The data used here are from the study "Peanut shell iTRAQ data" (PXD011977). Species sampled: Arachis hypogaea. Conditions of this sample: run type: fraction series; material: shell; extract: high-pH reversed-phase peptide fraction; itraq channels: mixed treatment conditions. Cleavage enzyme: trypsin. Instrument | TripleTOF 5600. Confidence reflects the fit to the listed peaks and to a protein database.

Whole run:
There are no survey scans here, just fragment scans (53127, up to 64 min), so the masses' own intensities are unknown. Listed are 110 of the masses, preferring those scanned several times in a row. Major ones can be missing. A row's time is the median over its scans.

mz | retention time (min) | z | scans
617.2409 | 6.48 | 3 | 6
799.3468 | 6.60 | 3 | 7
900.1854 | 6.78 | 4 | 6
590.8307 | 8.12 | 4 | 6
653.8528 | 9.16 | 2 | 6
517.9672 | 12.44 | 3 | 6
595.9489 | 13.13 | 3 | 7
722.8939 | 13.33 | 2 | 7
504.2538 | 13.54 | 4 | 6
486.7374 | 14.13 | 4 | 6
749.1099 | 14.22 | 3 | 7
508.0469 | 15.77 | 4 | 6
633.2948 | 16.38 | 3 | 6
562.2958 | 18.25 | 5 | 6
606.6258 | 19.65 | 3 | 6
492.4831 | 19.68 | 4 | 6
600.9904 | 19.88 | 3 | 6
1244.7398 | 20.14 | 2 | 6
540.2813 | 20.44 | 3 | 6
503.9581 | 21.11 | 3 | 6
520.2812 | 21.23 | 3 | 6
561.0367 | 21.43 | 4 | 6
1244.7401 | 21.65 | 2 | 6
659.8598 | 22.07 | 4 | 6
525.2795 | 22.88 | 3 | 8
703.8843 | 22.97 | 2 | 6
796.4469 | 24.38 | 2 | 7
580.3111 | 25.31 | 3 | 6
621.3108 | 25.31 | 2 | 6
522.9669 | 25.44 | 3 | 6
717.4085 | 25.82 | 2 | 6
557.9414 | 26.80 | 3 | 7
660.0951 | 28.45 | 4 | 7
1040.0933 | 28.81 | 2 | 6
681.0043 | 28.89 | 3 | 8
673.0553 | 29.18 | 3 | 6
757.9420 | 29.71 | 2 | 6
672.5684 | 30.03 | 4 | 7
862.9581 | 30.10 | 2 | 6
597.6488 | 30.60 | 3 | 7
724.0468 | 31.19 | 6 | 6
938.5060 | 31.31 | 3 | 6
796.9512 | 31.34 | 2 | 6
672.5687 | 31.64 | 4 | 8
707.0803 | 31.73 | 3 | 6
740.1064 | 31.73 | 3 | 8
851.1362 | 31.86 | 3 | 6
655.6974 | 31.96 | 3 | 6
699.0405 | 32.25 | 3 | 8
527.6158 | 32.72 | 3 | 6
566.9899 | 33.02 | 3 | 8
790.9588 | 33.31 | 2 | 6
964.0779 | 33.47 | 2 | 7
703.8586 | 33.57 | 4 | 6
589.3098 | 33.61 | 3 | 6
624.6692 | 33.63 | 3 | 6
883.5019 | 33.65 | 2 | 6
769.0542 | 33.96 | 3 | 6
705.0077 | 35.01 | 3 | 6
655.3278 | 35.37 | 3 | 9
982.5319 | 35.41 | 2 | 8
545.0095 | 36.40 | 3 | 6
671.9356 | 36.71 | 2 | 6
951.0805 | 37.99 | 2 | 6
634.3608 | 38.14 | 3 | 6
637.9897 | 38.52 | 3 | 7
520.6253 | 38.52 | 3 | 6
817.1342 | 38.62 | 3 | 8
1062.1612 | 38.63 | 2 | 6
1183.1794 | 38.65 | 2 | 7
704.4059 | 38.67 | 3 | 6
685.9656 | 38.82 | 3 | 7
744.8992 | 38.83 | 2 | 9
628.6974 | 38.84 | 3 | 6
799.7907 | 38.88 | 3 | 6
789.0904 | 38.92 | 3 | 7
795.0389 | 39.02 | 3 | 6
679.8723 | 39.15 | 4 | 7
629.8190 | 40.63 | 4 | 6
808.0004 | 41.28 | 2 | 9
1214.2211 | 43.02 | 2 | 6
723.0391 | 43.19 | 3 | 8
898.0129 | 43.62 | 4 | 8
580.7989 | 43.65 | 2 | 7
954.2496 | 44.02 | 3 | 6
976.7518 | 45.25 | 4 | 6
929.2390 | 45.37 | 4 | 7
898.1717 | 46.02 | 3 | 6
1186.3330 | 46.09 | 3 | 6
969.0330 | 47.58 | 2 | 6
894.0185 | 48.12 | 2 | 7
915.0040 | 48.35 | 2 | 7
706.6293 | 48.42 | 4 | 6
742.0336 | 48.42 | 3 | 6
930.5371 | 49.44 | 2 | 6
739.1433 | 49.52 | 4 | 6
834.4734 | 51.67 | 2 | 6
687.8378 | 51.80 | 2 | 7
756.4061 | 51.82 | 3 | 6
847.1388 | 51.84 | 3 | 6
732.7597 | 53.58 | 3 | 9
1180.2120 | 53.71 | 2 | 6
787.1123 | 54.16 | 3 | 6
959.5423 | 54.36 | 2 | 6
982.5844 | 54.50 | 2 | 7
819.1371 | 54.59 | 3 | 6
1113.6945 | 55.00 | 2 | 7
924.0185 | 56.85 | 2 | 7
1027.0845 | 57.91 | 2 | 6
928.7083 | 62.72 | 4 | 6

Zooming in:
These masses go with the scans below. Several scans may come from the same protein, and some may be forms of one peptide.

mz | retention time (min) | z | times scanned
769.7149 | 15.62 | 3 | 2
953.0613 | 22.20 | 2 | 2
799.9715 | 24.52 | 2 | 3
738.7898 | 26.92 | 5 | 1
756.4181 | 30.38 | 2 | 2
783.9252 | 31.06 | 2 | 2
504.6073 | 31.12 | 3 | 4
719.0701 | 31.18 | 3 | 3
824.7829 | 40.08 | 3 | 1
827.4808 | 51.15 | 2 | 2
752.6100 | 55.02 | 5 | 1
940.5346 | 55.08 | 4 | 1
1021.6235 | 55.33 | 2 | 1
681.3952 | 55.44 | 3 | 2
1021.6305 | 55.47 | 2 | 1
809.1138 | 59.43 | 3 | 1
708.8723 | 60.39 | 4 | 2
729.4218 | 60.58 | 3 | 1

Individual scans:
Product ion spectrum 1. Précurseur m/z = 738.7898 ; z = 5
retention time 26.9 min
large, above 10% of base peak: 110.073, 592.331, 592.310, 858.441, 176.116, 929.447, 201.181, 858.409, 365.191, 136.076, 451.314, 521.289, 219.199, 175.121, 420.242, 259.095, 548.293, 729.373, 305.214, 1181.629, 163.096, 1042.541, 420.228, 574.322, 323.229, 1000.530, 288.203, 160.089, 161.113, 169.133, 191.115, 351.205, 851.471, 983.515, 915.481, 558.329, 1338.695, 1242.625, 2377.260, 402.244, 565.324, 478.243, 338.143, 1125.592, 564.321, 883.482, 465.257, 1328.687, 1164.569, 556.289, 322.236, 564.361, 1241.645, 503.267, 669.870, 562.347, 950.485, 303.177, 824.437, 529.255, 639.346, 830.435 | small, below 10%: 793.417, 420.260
Match: [+304.2054]-DTAHEAISAIFSEENK[+304.2054]PVAAPTEDINRR
Posterior probability: 0.90
Other contenders: -
Matched peaks:
- 110.07: imm H
- 175.12: y1+
- 259.10: int(EE)
- 305.21: cleaved tag
- 365.19: b4++
- 420.24: b1+
- 503.27: b2-H2O+
- 521.29: b2+
- 556.29: b8-H2O++
- 564.32: a3+
- 574.32: b3-H2O+
- 592.33: b3+
- 669.87: y12++
- 729.37: b4+
- 830.44: a5+
- 858.44: b5+
- 883.48: y21+++
- 929.45: b6+
- 983.52: y8-NH3+
- 1000.53: y8+
- 1042.54: b7+
- 1125.59: y10-NH3+
- 1241.65: y11+
- 1338.70: y12+
- 2377.26: y18+

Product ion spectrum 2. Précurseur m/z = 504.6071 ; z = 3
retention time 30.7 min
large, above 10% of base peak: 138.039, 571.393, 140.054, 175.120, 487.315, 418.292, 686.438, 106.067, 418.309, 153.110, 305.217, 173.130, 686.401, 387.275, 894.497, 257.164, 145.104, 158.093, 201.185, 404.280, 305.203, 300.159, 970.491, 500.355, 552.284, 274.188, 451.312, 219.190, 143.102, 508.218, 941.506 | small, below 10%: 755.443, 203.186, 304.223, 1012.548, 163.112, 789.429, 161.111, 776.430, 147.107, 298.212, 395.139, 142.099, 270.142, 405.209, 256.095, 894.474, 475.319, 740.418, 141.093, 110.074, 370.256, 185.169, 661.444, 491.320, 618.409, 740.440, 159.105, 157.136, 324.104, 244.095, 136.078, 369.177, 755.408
Match: [+304.2054]-VSIGDAIFTER
Posterior probability: 0.90
Other contenders: -
Matched peaks:
- 158.09: y1-NH3+
- 175.12: y1+
- 305.22: cleaved tag
- 404.28: b1+
- 405.21: y3+
- 491.32: b2+
- 552.28: y4+

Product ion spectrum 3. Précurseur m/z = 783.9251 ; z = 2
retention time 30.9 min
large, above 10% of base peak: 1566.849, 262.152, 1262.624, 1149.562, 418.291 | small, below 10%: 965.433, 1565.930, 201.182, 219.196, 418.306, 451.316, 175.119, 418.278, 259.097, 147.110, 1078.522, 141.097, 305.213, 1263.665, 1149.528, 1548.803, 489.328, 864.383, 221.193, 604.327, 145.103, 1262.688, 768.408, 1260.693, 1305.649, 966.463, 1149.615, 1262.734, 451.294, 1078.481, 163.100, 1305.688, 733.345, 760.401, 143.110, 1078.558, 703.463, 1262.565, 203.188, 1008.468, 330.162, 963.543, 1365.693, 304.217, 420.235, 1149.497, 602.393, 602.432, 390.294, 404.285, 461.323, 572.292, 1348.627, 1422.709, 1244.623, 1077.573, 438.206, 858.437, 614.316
Match: [+304.2054]-LALTMENLDSR
Posterior probability: 0.99
Other contenders: -
Matched peaks:
- 175.12: y1+
- 262.15: y2+
- 305.21: cleaved tag
- 390.29: a1+
- 418.29: b1+
- 489.33: b2+
- 703.46: b4+
- 733.35: y6+
- 864.38: y7+
- 963.54: b6+
- 965.43: y8+
- 1077.57: b7+
- 1078.52: y9+
- 1149.56: y10+
- 1305.69: b9+
- 1566.85: prec+

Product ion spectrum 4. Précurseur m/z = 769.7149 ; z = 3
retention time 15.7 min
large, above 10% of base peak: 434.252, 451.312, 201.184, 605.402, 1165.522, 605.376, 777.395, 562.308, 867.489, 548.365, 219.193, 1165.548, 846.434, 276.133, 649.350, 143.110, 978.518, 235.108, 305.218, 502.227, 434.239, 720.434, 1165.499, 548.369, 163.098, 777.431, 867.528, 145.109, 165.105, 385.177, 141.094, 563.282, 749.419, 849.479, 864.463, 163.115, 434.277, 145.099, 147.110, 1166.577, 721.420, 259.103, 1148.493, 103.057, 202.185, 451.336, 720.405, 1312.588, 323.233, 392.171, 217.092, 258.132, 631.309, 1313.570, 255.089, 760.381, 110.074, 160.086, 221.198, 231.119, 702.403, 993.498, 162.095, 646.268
Match: [+304.2054]-EQSQSEGDFQFDGPK[+304.2054]
Posterior probability: 0.99
Other contenders: -
Matched peaks:
- 434.24: y5++
- 434.25: b1+
- 451.31: y1+
- 548.37: y2+
- 562.31: b2+
- 605.40: y3+
- 649.35: b3+
- 702.40: y4-H2O+
- 720.41: y4+
- 760.38: b4-NH3+
- 777.40: b4+
- 846.43: b5-H2O+
- 849.48: y5-H2O+
- 867.49: y5+
- 978.52: y6-NH3+
- 993.50: b6+
- 1148.49: b8-NH3+
- 1165.52: b8+
- 1312.59: b9+

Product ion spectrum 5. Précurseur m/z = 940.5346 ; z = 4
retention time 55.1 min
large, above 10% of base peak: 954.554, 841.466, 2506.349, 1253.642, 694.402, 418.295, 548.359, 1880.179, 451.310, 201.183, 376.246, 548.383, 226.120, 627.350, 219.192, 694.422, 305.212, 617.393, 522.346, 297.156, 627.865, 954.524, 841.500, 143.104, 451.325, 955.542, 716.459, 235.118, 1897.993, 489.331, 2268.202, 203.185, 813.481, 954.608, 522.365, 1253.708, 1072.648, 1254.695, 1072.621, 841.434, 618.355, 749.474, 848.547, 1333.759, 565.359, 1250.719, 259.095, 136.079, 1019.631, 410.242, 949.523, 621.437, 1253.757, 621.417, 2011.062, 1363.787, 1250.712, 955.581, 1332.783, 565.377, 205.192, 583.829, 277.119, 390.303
Match: [+304.2054]-LFEFLPQAIQEQLMLERDPHGNVQVAK[+304.2054]
Posterior probability: 0.99
Other contenders: -
Matched peaks:
- 297.16: int(PQA)
- 305.21: cleaved tag
- 390.30: a1+
- 418.30: b1+
- 451.33: y1+
- 522.35: y2+
- 565.36: b2+
- 621.42: y3+
- 694.40: b3+
- 749.47: y4+
- 813.48: a4+
- 841.47: b4+
- 848.55: y5+
- 949.52: y14++
- 954.55: b5+
- 1019.63: y7+
- 1250.71: b8+
- 1253.64: b18++
- 1253.71: y9+
- 1363.79: b9+
- 1897.99: y14+
- 2011.06: y15+
- 2268.20: y17+
- 2506.35: b18+

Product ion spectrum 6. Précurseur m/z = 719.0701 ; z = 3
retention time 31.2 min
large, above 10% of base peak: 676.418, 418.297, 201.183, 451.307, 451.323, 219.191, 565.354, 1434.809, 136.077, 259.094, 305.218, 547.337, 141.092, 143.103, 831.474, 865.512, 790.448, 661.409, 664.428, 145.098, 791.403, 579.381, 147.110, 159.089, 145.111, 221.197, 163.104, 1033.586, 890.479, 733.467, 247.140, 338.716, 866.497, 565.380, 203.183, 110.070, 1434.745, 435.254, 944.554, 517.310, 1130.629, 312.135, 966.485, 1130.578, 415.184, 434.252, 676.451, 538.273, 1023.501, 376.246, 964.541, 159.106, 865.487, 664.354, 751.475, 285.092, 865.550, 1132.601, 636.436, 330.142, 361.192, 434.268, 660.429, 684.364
Match: [+304.2054]-IFVSNVSAEIDPQK[+304.2054]
Posterior probability: 0.99
Other contenders: -
Matched peaks:
- 338.72: y3++
- 418.30: b1+
- 451.32: y1+
- 565.35: b2+
- 579.38: y2+
- 636.44: a3+
- 664.43: b3+
- 676.42: y3+
- 733.47: b4-H2O+
- 751.48: b4+
- 865.51: b5+
- 1033.59: y6+

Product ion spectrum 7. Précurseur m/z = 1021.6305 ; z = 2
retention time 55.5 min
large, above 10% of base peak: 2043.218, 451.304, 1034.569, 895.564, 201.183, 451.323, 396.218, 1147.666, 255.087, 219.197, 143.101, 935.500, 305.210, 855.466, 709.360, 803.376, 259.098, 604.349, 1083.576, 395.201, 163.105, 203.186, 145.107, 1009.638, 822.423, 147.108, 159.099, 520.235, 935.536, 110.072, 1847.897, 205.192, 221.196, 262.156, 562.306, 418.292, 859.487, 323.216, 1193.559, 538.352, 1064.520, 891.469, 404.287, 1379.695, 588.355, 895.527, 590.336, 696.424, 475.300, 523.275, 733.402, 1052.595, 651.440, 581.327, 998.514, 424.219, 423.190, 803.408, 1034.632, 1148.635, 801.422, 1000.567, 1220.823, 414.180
Match: [+304.2054]-SMGELLVLPFLSK[+304.2054]
Posterior probability: 0.99
Other contenders: -
Matched peaks:
- 305.21: cleaved tag
- 451.32: y1+
- 523.28: b2+
- 538.35: y2+
- 562.31: b3-H2O+
- 651.44: y3+
- 709.36: b4+
- 822.42: b5+
- 895.56: y5+
- 935.50: b6+
- 1034.57: b7+
- 1147.67: b8+

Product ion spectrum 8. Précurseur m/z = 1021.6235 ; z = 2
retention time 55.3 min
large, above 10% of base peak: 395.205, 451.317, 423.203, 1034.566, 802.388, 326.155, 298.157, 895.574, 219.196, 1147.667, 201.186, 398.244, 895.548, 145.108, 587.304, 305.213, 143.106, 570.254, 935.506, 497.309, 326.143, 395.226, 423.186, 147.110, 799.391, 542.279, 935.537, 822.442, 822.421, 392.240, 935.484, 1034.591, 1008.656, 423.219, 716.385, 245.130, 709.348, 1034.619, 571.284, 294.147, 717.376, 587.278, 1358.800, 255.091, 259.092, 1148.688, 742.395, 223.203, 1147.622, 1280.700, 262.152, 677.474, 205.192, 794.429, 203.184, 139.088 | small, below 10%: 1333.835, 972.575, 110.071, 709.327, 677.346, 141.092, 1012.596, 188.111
Same precursor as scan 7 and at about the same time. Recurring here: that scan's b4+, b5+, b6+, b7+, b8+, y1+ and y5+.
Match: [+304.2054]-SMGELLVLPFLSK[+304.2054]
Posterior probability: 0.99
Other contenders: -
Matched peaks:
- 305.21: cleaved tag
- 392.24: b1+
- 451.32: y1+
- 709.35: b4+
- 822.44: b5+
- 895.55: y5+
- 935.51: b6+
- 1008.66: y6+
- 1012.60: prec-H2O++
- 1034.59: b7+
- 1147.67: b8+

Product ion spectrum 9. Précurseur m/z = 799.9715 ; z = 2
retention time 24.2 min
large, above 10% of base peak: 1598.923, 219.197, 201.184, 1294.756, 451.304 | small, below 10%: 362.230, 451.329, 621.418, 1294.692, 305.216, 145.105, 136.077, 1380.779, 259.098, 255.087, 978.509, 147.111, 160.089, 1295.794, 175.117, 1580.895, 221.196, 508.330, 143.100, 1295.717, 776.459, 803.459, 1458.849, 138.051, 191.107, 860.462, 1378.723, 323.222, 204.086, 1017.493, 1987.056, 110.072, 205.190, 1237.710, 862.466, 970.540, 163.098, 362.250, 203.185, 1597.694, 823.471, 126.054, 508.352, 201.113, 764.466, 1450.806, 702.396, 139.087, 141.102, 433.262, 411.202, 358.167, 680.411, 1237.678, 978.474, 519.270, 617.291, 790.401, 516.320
Match: [+304.2054]-GPGLFSDIGK[+304.2054]
Posterior probability: 0.90
Other contenders: -
Matched peaks:
- 362.23: b1+
- 508.33: y2+
- 621.42: y3+
- 776.46: b5+
- 823.47: y5+
- 970.54: y6+
- 978.51: b7+
- 1237.71: y9+
- 1598.92: prec+

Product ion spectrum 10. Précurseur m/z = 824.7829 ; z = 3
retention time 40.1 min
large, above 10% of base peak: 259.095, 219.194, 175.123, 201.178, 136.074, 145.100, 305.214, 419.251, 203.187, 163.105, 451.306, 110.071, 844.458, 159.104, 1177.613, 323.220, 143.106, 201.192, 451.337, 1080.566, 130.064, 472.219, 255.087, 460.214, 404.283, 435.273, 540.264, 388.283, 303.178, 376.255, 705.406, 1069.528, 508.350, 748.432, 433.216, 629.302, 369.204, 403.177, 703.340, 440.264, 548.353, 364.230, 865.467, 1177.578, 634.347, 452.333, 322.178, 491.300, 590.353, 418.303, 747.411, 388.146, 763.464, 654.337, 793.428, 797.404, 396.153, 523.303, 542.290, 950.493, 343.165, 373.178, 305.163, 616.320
Match: [+304.2054]-WQQHQGLLPPGTQFDLFR
Posterior probability: 0.90
Other contenders: -
Matched peaks:
- 110.07: imm H
- 175.12: y1+
- 305.16: y2-NH3+
- 305.21: cleaved tag
- 435.27: y3+
- 491.30: b1+
- 747.41: b3+
- 1069.53: b6+
- 1080.57: y9+
- 1177.61: y10+

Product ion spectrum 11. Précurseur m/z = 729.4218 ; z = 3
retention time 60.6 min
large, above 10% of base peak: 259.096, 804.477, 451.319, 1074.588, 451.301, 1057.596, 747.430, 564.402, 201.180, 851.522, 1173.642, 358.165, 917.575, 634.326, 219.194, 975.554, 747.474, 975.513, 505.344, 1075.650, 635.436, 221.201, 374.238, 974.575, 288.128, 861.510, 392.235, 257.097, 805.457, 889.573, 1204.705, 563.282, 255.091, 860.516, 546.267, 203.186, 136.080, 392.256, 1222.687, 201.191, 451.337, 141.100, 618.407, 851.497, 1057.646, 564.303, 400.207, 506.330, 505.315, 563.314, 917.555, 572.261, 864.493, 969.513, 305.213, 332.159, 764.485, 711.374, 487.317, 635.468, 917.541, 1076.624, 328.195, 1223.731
Match: [+304.2054]-SIIEGIGTFISEAIK[+304.2054]
Posterior probability: 0.99
Other contenders: -
Matched peaks:
- 305.21: cleaved tag
- 374.24: y4-NH3++
- 451.32: y1+
- 487.32: b2-H2O+
- 564.40: y2+
- 618.41: b3+
- 635.44: y3+
- 764.49: y4+
- 804.48: b5+
- 851.52: y5+
- 917.56: b6+
- 974.58: b7+
- 1075.65: b8+
- 1204.71: b9-H2O+
- 1222.69: b9+

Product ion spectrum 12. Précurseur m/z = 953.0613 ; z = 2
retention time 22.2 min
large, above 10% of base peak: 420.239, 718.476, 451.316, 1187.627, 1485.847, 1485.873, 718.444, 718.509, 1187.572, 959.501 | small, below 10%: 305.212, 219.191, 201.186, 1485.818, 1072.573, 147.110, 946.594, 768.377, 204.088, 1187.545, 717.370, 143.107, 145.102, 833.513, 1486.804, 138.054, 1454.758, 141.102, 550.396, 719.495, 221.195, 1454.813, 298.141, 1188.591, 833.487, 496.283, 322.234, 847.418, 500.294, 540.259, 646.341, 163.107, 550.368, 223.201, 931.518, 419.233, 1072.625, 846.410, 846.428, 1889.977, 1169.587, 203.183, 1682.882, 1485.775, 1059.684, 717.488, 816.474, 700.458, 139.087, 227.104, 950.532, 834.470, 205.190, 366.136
Match: [+304.2054]-DPEAELIDPAVK[+304.2054]
Posterior probability: 0.99
Other contenders: -
Matched peaks:
- 227.10: int(PE)
- 298.14: int(PEA)
- 305.21: cleaved tag
- 420.24: b1+
- 451.32: y1+
- 550.40: y2+
- 646.34: b3+
- 717.37: b4+
- 718.48: y4+
- 816.47: y5-NH3+
- 833.51: y5+
- 846.41: b5+
- 946.59: y6+
- 959.50: b6+
- 1059.68: y7+
- 1072.57: b7+
- 1169.59: b8-H2O+
- 1187.63: b8+
- 1454.76: b11+
- 1485.85: y11+

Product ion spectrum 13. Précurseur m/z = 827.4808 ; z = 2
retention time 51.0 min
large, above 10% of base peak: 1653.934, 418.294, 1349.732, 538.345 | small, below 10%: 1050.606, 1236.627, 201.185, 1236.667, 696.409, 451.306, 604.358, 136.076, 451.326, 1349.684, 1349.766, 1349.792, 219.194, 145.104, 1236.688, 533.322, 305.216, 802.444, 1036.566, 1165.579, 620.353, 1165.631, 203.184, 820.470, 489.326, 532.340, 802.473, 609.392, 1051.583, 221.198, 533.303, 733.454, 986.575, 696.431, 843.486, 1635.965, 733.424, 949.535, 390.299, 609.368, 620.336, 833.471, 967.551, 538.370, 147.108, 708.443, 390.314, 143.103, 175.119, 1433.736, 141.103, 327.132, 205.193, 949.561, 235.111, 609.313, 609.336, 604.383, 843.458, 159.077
Match: [+304.2054]-LADTGAIVSLFSR
Posterior probability: 0.99
Other contenders: -
Matched peaks:
- 175.12: y1+
- 390.30: a1+
- 418.29: b1+
- 489.33: b2+
- 604.36: b3+
- 609.34: y5+
- 833.47: b6+
- 949.54: y9+
- 1050.61: y10+
- 1165.63: y11+
- 1236.67: y12+

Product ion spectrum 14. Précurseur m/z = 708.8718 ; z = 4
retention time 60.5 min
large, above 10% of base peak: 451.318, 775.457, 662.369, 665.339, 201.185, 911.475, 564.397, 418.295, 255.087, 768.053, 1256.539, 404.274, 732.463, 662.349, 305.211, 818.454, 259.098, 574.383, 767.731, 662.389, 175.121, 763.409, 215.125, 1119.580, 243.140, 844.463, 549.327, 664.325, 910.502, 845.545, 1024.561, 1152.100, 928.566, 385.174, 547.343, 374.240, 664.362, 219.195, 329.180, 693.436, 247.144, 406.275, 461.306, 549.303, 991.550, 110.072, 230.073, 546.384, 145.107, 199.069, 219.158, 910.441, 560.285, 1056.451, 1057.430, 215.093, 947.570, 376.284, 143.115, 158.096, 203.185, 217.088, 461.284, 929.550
Match: [+304.2054]-IEDISEQLESFVESTQELK[+304.2054]
Posterior probability: 0.90
Other contenders: -
Matched peaks:
- 305.21: cleaved tag
- 418.30: b1+
- 451.32: y1+
- 547.34: b2+
- 564.40: y2+
- 662.37: b3+
- 693.44: y3+
- 775.46: b4+
- 844.46: b5-H2O+
- 1119.58: b7+

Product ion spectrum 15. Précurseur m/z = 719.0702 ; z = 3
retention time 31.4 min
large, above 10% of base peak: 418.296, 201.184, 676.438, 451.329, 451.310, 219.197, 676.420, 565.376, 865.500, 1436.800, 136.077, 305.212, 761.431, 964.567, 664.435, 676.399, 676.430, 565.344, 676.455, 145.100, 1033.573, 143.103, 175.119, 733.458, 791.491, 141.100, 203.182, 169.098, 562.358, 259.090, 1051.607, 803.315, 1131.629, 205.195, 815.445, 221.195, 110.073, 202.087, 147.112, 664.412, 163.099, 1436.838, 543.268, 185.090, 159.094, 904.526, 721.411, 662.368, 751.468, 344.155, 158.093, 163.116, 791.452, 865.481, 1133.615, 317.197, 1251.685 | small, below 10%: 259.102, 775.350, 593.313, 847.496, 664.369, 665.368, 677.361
Same precursor as scan 6 and at about the same time. The peaks in common include scan 6's b1+, b3+, b4+, b5+, y3+ and y6+.
Match: [+304.2054]-IFVSNVSAEIDPQK[+304.2054]
Posterior probability: 0.99
Other contenders: -
Matched peaks:
- 305.21: cleaved tag
- 418.30: b1+
- 451.31: y1+
- 562.36: y2-NH3+
- 565.38: b2+
- 664.44: b3+
- 676.43: y3+
- 733.46: b4-H2O+
- 751.47: b4+
- 791.45: y4+
- 847.50: b5-H2O+
- 865.50: b5+
- 904.53: y5+
- 964.57: b6+
- 1033.57: y6+
- 1051.61: b7+
- 1251.69: b9+

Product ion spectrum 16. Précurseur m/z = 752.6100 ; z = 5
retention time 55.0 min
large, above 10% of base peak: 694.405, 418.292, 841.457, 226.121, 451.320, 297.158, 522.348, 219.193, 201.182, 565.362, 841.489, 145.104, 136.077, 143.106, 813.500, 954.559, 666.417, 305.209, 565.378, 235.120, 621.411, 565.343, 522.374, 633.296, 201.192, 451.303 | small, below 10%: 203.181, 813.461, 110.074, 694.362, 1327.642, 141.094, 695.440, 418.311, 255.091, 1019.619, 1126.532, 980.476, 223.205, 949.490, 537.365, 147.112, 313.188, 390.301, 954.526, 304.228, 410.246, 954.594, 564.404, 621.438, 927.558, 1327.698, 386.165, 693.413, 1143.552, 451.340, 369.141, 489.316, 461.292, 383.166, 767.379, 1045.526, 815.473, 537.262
The same neutral mass as scan 5, at another charge and at about the same time. Recurring here: scan 5's b1+, b2+, b3+, b5+, y1+, y2+, y3+ and y7+.
Match: [+304.2054]-LFEFLPQAIQEQLMLERDPHGNVQVAK[+304.2054]
Posterior probability: 0.90
Other contenders: -
Matched peaks:
- 110.07: imm H
- 313.19: int(QAI)
- 386.17: int(QEQ)
- 390.30: a1+
- 418.29: b1+
- 451.32: y1+
- 522.35: y2+
- 537.37: a2+
- 565.36: b2+
- 621.41: y3+
- 666.42: a3+
- 694.41: b3+
- 841.49: b4+
- 954.56: b5+
- 1019.62: y7+

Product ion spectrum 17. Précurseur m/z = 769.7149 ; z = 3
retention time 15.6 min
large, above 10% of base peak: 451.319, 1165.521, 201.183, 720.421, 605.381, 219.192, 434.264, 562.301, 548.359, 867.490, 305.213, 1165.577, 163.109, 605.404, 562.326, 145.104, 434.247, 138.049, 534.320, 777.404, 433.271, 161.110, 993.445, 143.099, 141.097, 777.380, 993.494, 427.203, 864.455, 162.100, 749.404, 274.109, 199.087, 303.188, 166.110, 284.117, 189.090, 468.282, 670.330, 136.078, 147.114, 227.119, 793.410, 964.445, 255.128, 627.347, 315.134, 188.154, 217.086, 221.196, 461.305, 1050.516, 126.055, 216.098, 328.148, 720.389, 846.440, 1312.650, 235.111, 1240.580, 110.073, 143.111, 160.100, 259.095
The same precursor as scan 4 and at about the same time. Recurring here: that scan's b1+, b4+, b6+, b8+, y1+, y4+ and y5+.
Match: [+304.2054]-EQSQSEGDFQFDGPK[+304.2054]
Posterior probability: 0.99
Other contenders: -
Matched peaks:
- 305.21: cleaved tag
- 434.25: b1+
- 451.32: y1+
- 534.32: a2+
- 605.38: y3+
- 720.42: y4+
- 777.40: b4+
- 846.44: b5-H2O+
- 867.49: y5+
- 993.49: b6+
- 1050.52: b7+
- 1165.52: b8+

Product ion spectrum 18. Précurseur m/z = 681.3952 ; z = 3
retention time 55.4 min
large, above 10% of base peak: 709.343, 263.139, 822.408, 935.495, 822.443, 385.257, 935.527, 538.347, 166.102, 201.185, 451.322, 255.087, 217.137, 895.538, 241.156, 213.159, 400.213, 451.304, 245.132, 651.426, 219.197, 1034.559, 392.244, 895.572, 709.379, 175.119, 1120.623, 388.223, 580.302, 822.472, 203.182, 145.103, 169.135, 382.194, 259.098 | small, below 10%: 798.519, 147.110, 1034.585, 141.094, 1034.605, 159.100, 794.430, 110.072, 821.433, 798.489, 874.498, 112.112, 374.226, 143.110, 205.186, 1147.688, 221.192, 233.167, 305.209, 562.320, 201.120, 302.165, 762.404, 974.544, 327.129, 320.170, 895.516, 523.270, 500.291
Same neutral mass as scan 8, in a different charge state and at about the same time. The peaks in common include that scan's b1+, b4+, b5+, b6+, b7+, b8+ and y1+.
Match: [+304.2054]-SMGELLVLPFLSK[+304.2054]
Posterior probability: 0.99
Other contenders: -
Matched peaks:
- 392.24: b1+
- 451.32: y1+
- 538.35: y2+
- 580.30: b3+
- 651.43: y3+
- 709.34: b4+
- 798.49: y4+
- 822.44: b5+
- 895.57: y5+
- 935.53: b6+
- 1034.59: b7+
- 1147.69: b8+

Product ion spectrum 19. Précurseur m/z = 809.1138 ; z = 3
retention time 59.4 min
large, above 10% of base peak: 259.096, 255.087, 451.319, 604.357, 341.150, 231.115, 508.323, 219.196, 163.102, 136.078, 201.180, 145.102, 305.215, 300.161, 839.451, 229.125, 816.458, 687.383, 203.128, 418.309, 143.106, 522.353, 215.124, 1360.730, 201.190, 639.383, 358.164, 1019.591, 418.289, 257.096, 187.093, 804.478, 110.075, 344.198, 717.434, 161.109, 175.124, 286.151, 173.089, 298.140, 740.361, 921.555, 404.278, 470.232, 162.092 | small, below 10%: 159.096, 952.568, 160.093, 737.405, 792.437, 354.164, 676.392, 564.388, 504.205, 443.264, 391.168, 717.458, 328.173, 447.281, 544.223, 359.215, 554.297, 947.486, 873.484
Match: [+304.2054]-IADLSSQINNLLAEMGK[+304.2054]
Posterior probability: 0.99
Other contenders: -
Matched peaks:
- 418.29: b1+
- 451.32: y1+
- 604.36: b3+
- 639.38: y3+
- 717.43: b4+
- 804.48: b5+
- 839.45: y5+
- 873.48: b6-H2O+
- 1360.73: b10+

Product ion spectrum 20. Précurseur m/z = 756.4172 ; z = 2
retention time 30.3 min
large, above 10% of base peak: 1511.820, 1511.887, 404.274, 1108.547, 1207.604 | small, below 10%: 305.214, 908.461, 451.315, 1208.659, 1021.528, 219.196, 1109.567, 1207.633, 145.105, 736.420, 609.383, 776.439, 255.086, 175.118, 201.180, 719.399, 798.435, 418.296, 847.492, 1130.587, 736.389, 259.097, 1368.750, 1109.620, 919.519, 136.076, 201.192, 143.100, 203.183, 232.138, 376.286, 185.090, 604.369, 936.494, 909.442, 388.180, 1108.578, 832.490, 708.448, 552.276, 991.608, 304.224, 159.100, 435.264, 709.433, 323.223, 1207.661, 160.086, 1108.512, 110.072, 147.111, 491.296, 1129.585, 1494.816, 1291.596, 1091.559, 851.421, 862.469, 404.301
The same neutral mass as scan 2, in a different charge state and at about the same time. The peaks in common include scan 2's b1+, y1+ and y4+.
Match: [+304.2054]-VSIGDAIFTER
Posterior probability: 0.99
Other contenders: -
Matched peaks:
- 175.12: y1+
- 376.29: a1+
- 388.18: y3-NH3+
- 404.27: b1+
- 552.28: y4+
- 736.39: y6+
- 776.44: b5+
- 847.49: b6+
- 851.42: y7+
- 908.46: y8+
- 1021.53: y9+
- 1108.58: y10+
- 1208.66: b9+
- 1511.82: prec+

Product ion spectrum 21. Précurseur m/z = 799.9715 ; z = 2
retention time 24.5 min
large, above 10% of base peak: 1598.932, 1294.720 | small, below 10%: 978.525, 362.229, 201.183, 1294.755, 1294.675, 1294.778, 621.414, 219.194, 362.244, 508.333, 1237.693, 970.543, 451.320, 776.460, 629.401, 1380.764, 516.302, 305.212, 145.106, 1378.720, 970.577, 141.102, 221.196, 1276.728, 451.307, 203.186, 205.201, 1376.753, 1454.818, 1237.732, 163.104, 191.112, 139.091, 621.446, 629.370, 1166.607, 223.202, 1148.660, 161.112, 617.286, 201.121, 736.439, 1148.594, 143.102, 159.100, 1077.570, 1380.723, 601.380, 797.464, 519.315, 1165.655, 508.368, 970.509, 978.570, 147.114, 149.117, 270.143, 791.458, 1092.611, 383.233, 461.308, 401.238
Same precursor as scan 9 and at about the same time. Recurring here: that scan's b1+, b5+, y2+, y3+, y6+ and y9+.
Match: [+304.2054]-GPGLFSDIGK[+304.2054]
Posterior probability: 0.99
Other contenders: -
Matched peaks:
- 362.23: b1+
- 451.32: y1+
- 508.33: y2+
- 516.30: b3+
- 621.41: y3+
- 736.44: y4+
- 776.46: b5+
- 791.46: prec-NH3++
- 970.54: y6+
- 1148.59: b9+
- 1237.69: y9+

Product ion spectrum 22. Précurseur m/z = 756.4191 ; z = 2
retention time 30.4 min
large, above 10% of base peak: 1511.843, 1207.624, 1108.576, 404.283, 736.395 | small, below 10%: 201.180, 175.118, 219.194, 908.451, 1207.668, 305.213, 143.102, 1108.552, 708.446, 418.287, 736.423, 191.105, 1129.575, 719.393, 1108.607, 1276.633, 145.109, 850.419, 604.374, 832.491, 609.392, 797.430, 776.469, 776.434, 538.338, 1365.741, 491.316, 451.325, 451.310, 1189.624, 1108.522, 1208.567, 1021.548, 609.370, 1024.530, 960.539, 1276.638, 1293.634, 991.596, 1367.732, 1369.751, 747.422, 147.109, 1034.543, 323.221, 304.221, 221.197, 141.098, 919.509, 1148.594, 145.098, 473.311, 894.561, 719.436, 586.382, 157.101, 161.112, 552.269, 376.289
Same precursor as scan 20 and at about the same time. The peaks in common include that scan's b1+, b5+, y1+, y4+, y6+, y8+ and y9+.
Match: [+304.2054]-VSIGDAIFTER
Posterior probability: 0.99
Other contenders: -
Matched peaks:
- 175.12: y1+
- 305.21: cleaved tag
- 376.29: a1+
- 404.28: b1+
- 473.31: b2-H2O+
- 491.32: b2+
- 552.27: y4+
- 586.38: b3-H2O+
- 736.40: y6+
- 747.42: prec-H2O++
- 776.43: b5+
- 908.45: y8+
- 1021.55: y9+
- 1108.55: y10+

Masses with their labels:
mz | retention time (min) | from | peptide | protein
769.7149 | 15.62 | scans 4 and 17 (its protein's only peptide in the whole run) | [+304.2054]-EQSQSEGDFQFDGPK[+304.2054] | C3H1-type domain-containing protein (A0A445DLT5) (rests on one peptide)
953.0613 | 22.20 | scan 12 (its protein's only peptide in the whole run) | [+304.2054]-DPEAELIDPAVK[+304.2054] | NAD-dependent epimerase/dehydratase domain-containing protein (A0A445A7F0) (rests on one peptide)
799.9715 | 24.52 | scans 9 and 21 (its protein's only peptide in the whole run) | [+304.2054]-GPGLFSDIGK[+304.2054] | Mitochondrial outer membrane protein porin (A0A444WU52) (rests on one peptide)
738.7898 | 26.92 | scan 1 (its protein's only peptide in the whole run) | [+304.2054]-DTAHEAISAIFSEENK[+304.2054]PVAAPTEDINRR | VHS domain-containing protein (A0A6B9V3C6) (rests on one peptide)
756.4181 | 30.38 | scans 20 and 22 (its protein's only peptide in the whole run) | [+304.2054]-VSIGDAIFTER | Large ribosomal subunit protein bL21m (A0A444ZX36) (rests on one peptide)
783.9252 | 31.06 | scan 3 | [+304.2054]-LALTMENLDSR | Protein transport protein Sec24-like (A0A444YJC7)
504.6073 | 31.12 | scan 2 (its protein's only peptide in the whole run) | [+304.2054]-VSIGDAIFTER | Large ribosomal subunit protein bL21m (A0A444ZX36) (rests on one peptide)
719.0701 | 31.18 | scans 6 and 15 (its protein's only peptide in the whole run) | [+304.2054]-IFVSNVSAEIDPQK[+304.2054] | RRM domain-containing protein (A0A445C4D6) (rests on one peptide)
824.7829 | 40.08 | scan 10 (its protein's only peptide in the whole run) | [+304.2054]-WQQHQGLLPPGTQFDLFR | WD40 repeat-containing protein SMU1 (A0A445AL57) (rests on one peptide)
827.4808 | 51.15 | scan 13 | [+304.2054]-LADTGAIVSLFSR | Protein transport protein Sec24-like (A0A444YJC7)
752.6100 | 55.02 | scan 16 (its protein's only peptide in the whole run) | [+304.2054]-LFEFLPQAIQEQLMLERDPHGNVQVAK[+304.2054] | PFP-BETA (rests on one peptide)
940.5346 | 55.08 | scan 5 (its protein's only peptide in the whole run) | [+304.2054]-LFEFLPQAIQEQLMLERDPHGNVQVAK[+304.2054] | PFP-BETA (rests on one peptide)
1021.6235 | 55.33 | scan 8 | [+304.2054]-SMGELLVLPFLSK[+304.2054] | Importin N-terminal domain-containing protein (A0A445A258)
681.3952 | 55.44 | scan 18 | [+304.2054]-SMGELLVLPFLSK[+304.2054] | Importin N-terminal domain-containing protein (A0A445A258)
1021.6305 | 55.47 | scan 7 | [+304.2054]-SMGELLVLPFLSK[+304.2054] | Importin N-terminal domain-containing protein (A0A445A258)
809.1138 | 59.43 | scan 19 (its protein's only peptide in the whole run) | [+304.2054]-IADLSSQINNLLAEMGK[+304.2054] | NAB domain-containing protein (A0A445D6E3) (rests on one peptide)
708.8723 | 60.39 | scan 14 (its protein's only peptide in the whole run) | [+304.2054]-IEDISEQLESFVESTQELK[+304.2054] | Uncharacterized protein (A0A444Y998) (rests on one peptide)
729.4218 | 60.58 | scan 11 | [+304.2054]-SIIEGIGTFISEAIK[+304.2054] | Importin N-terminal domain-containing protein (A0A445A258)

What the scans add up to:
- Scans 3 and 13: 2 peptides of Protein transport protein Sec24-like (Ahy_B06g080897, A0A444YJC7). These scans cover residues 757-769 and 888-898 of its 1011 residues.
- Scans 7, 8, 11 and 18: 2 peptides of Importin N-terminal domain-containing protein (Ahy_B03g065670, A0A445A258). These scans cover residues 443-455 and 800-814 of its 1099 residues.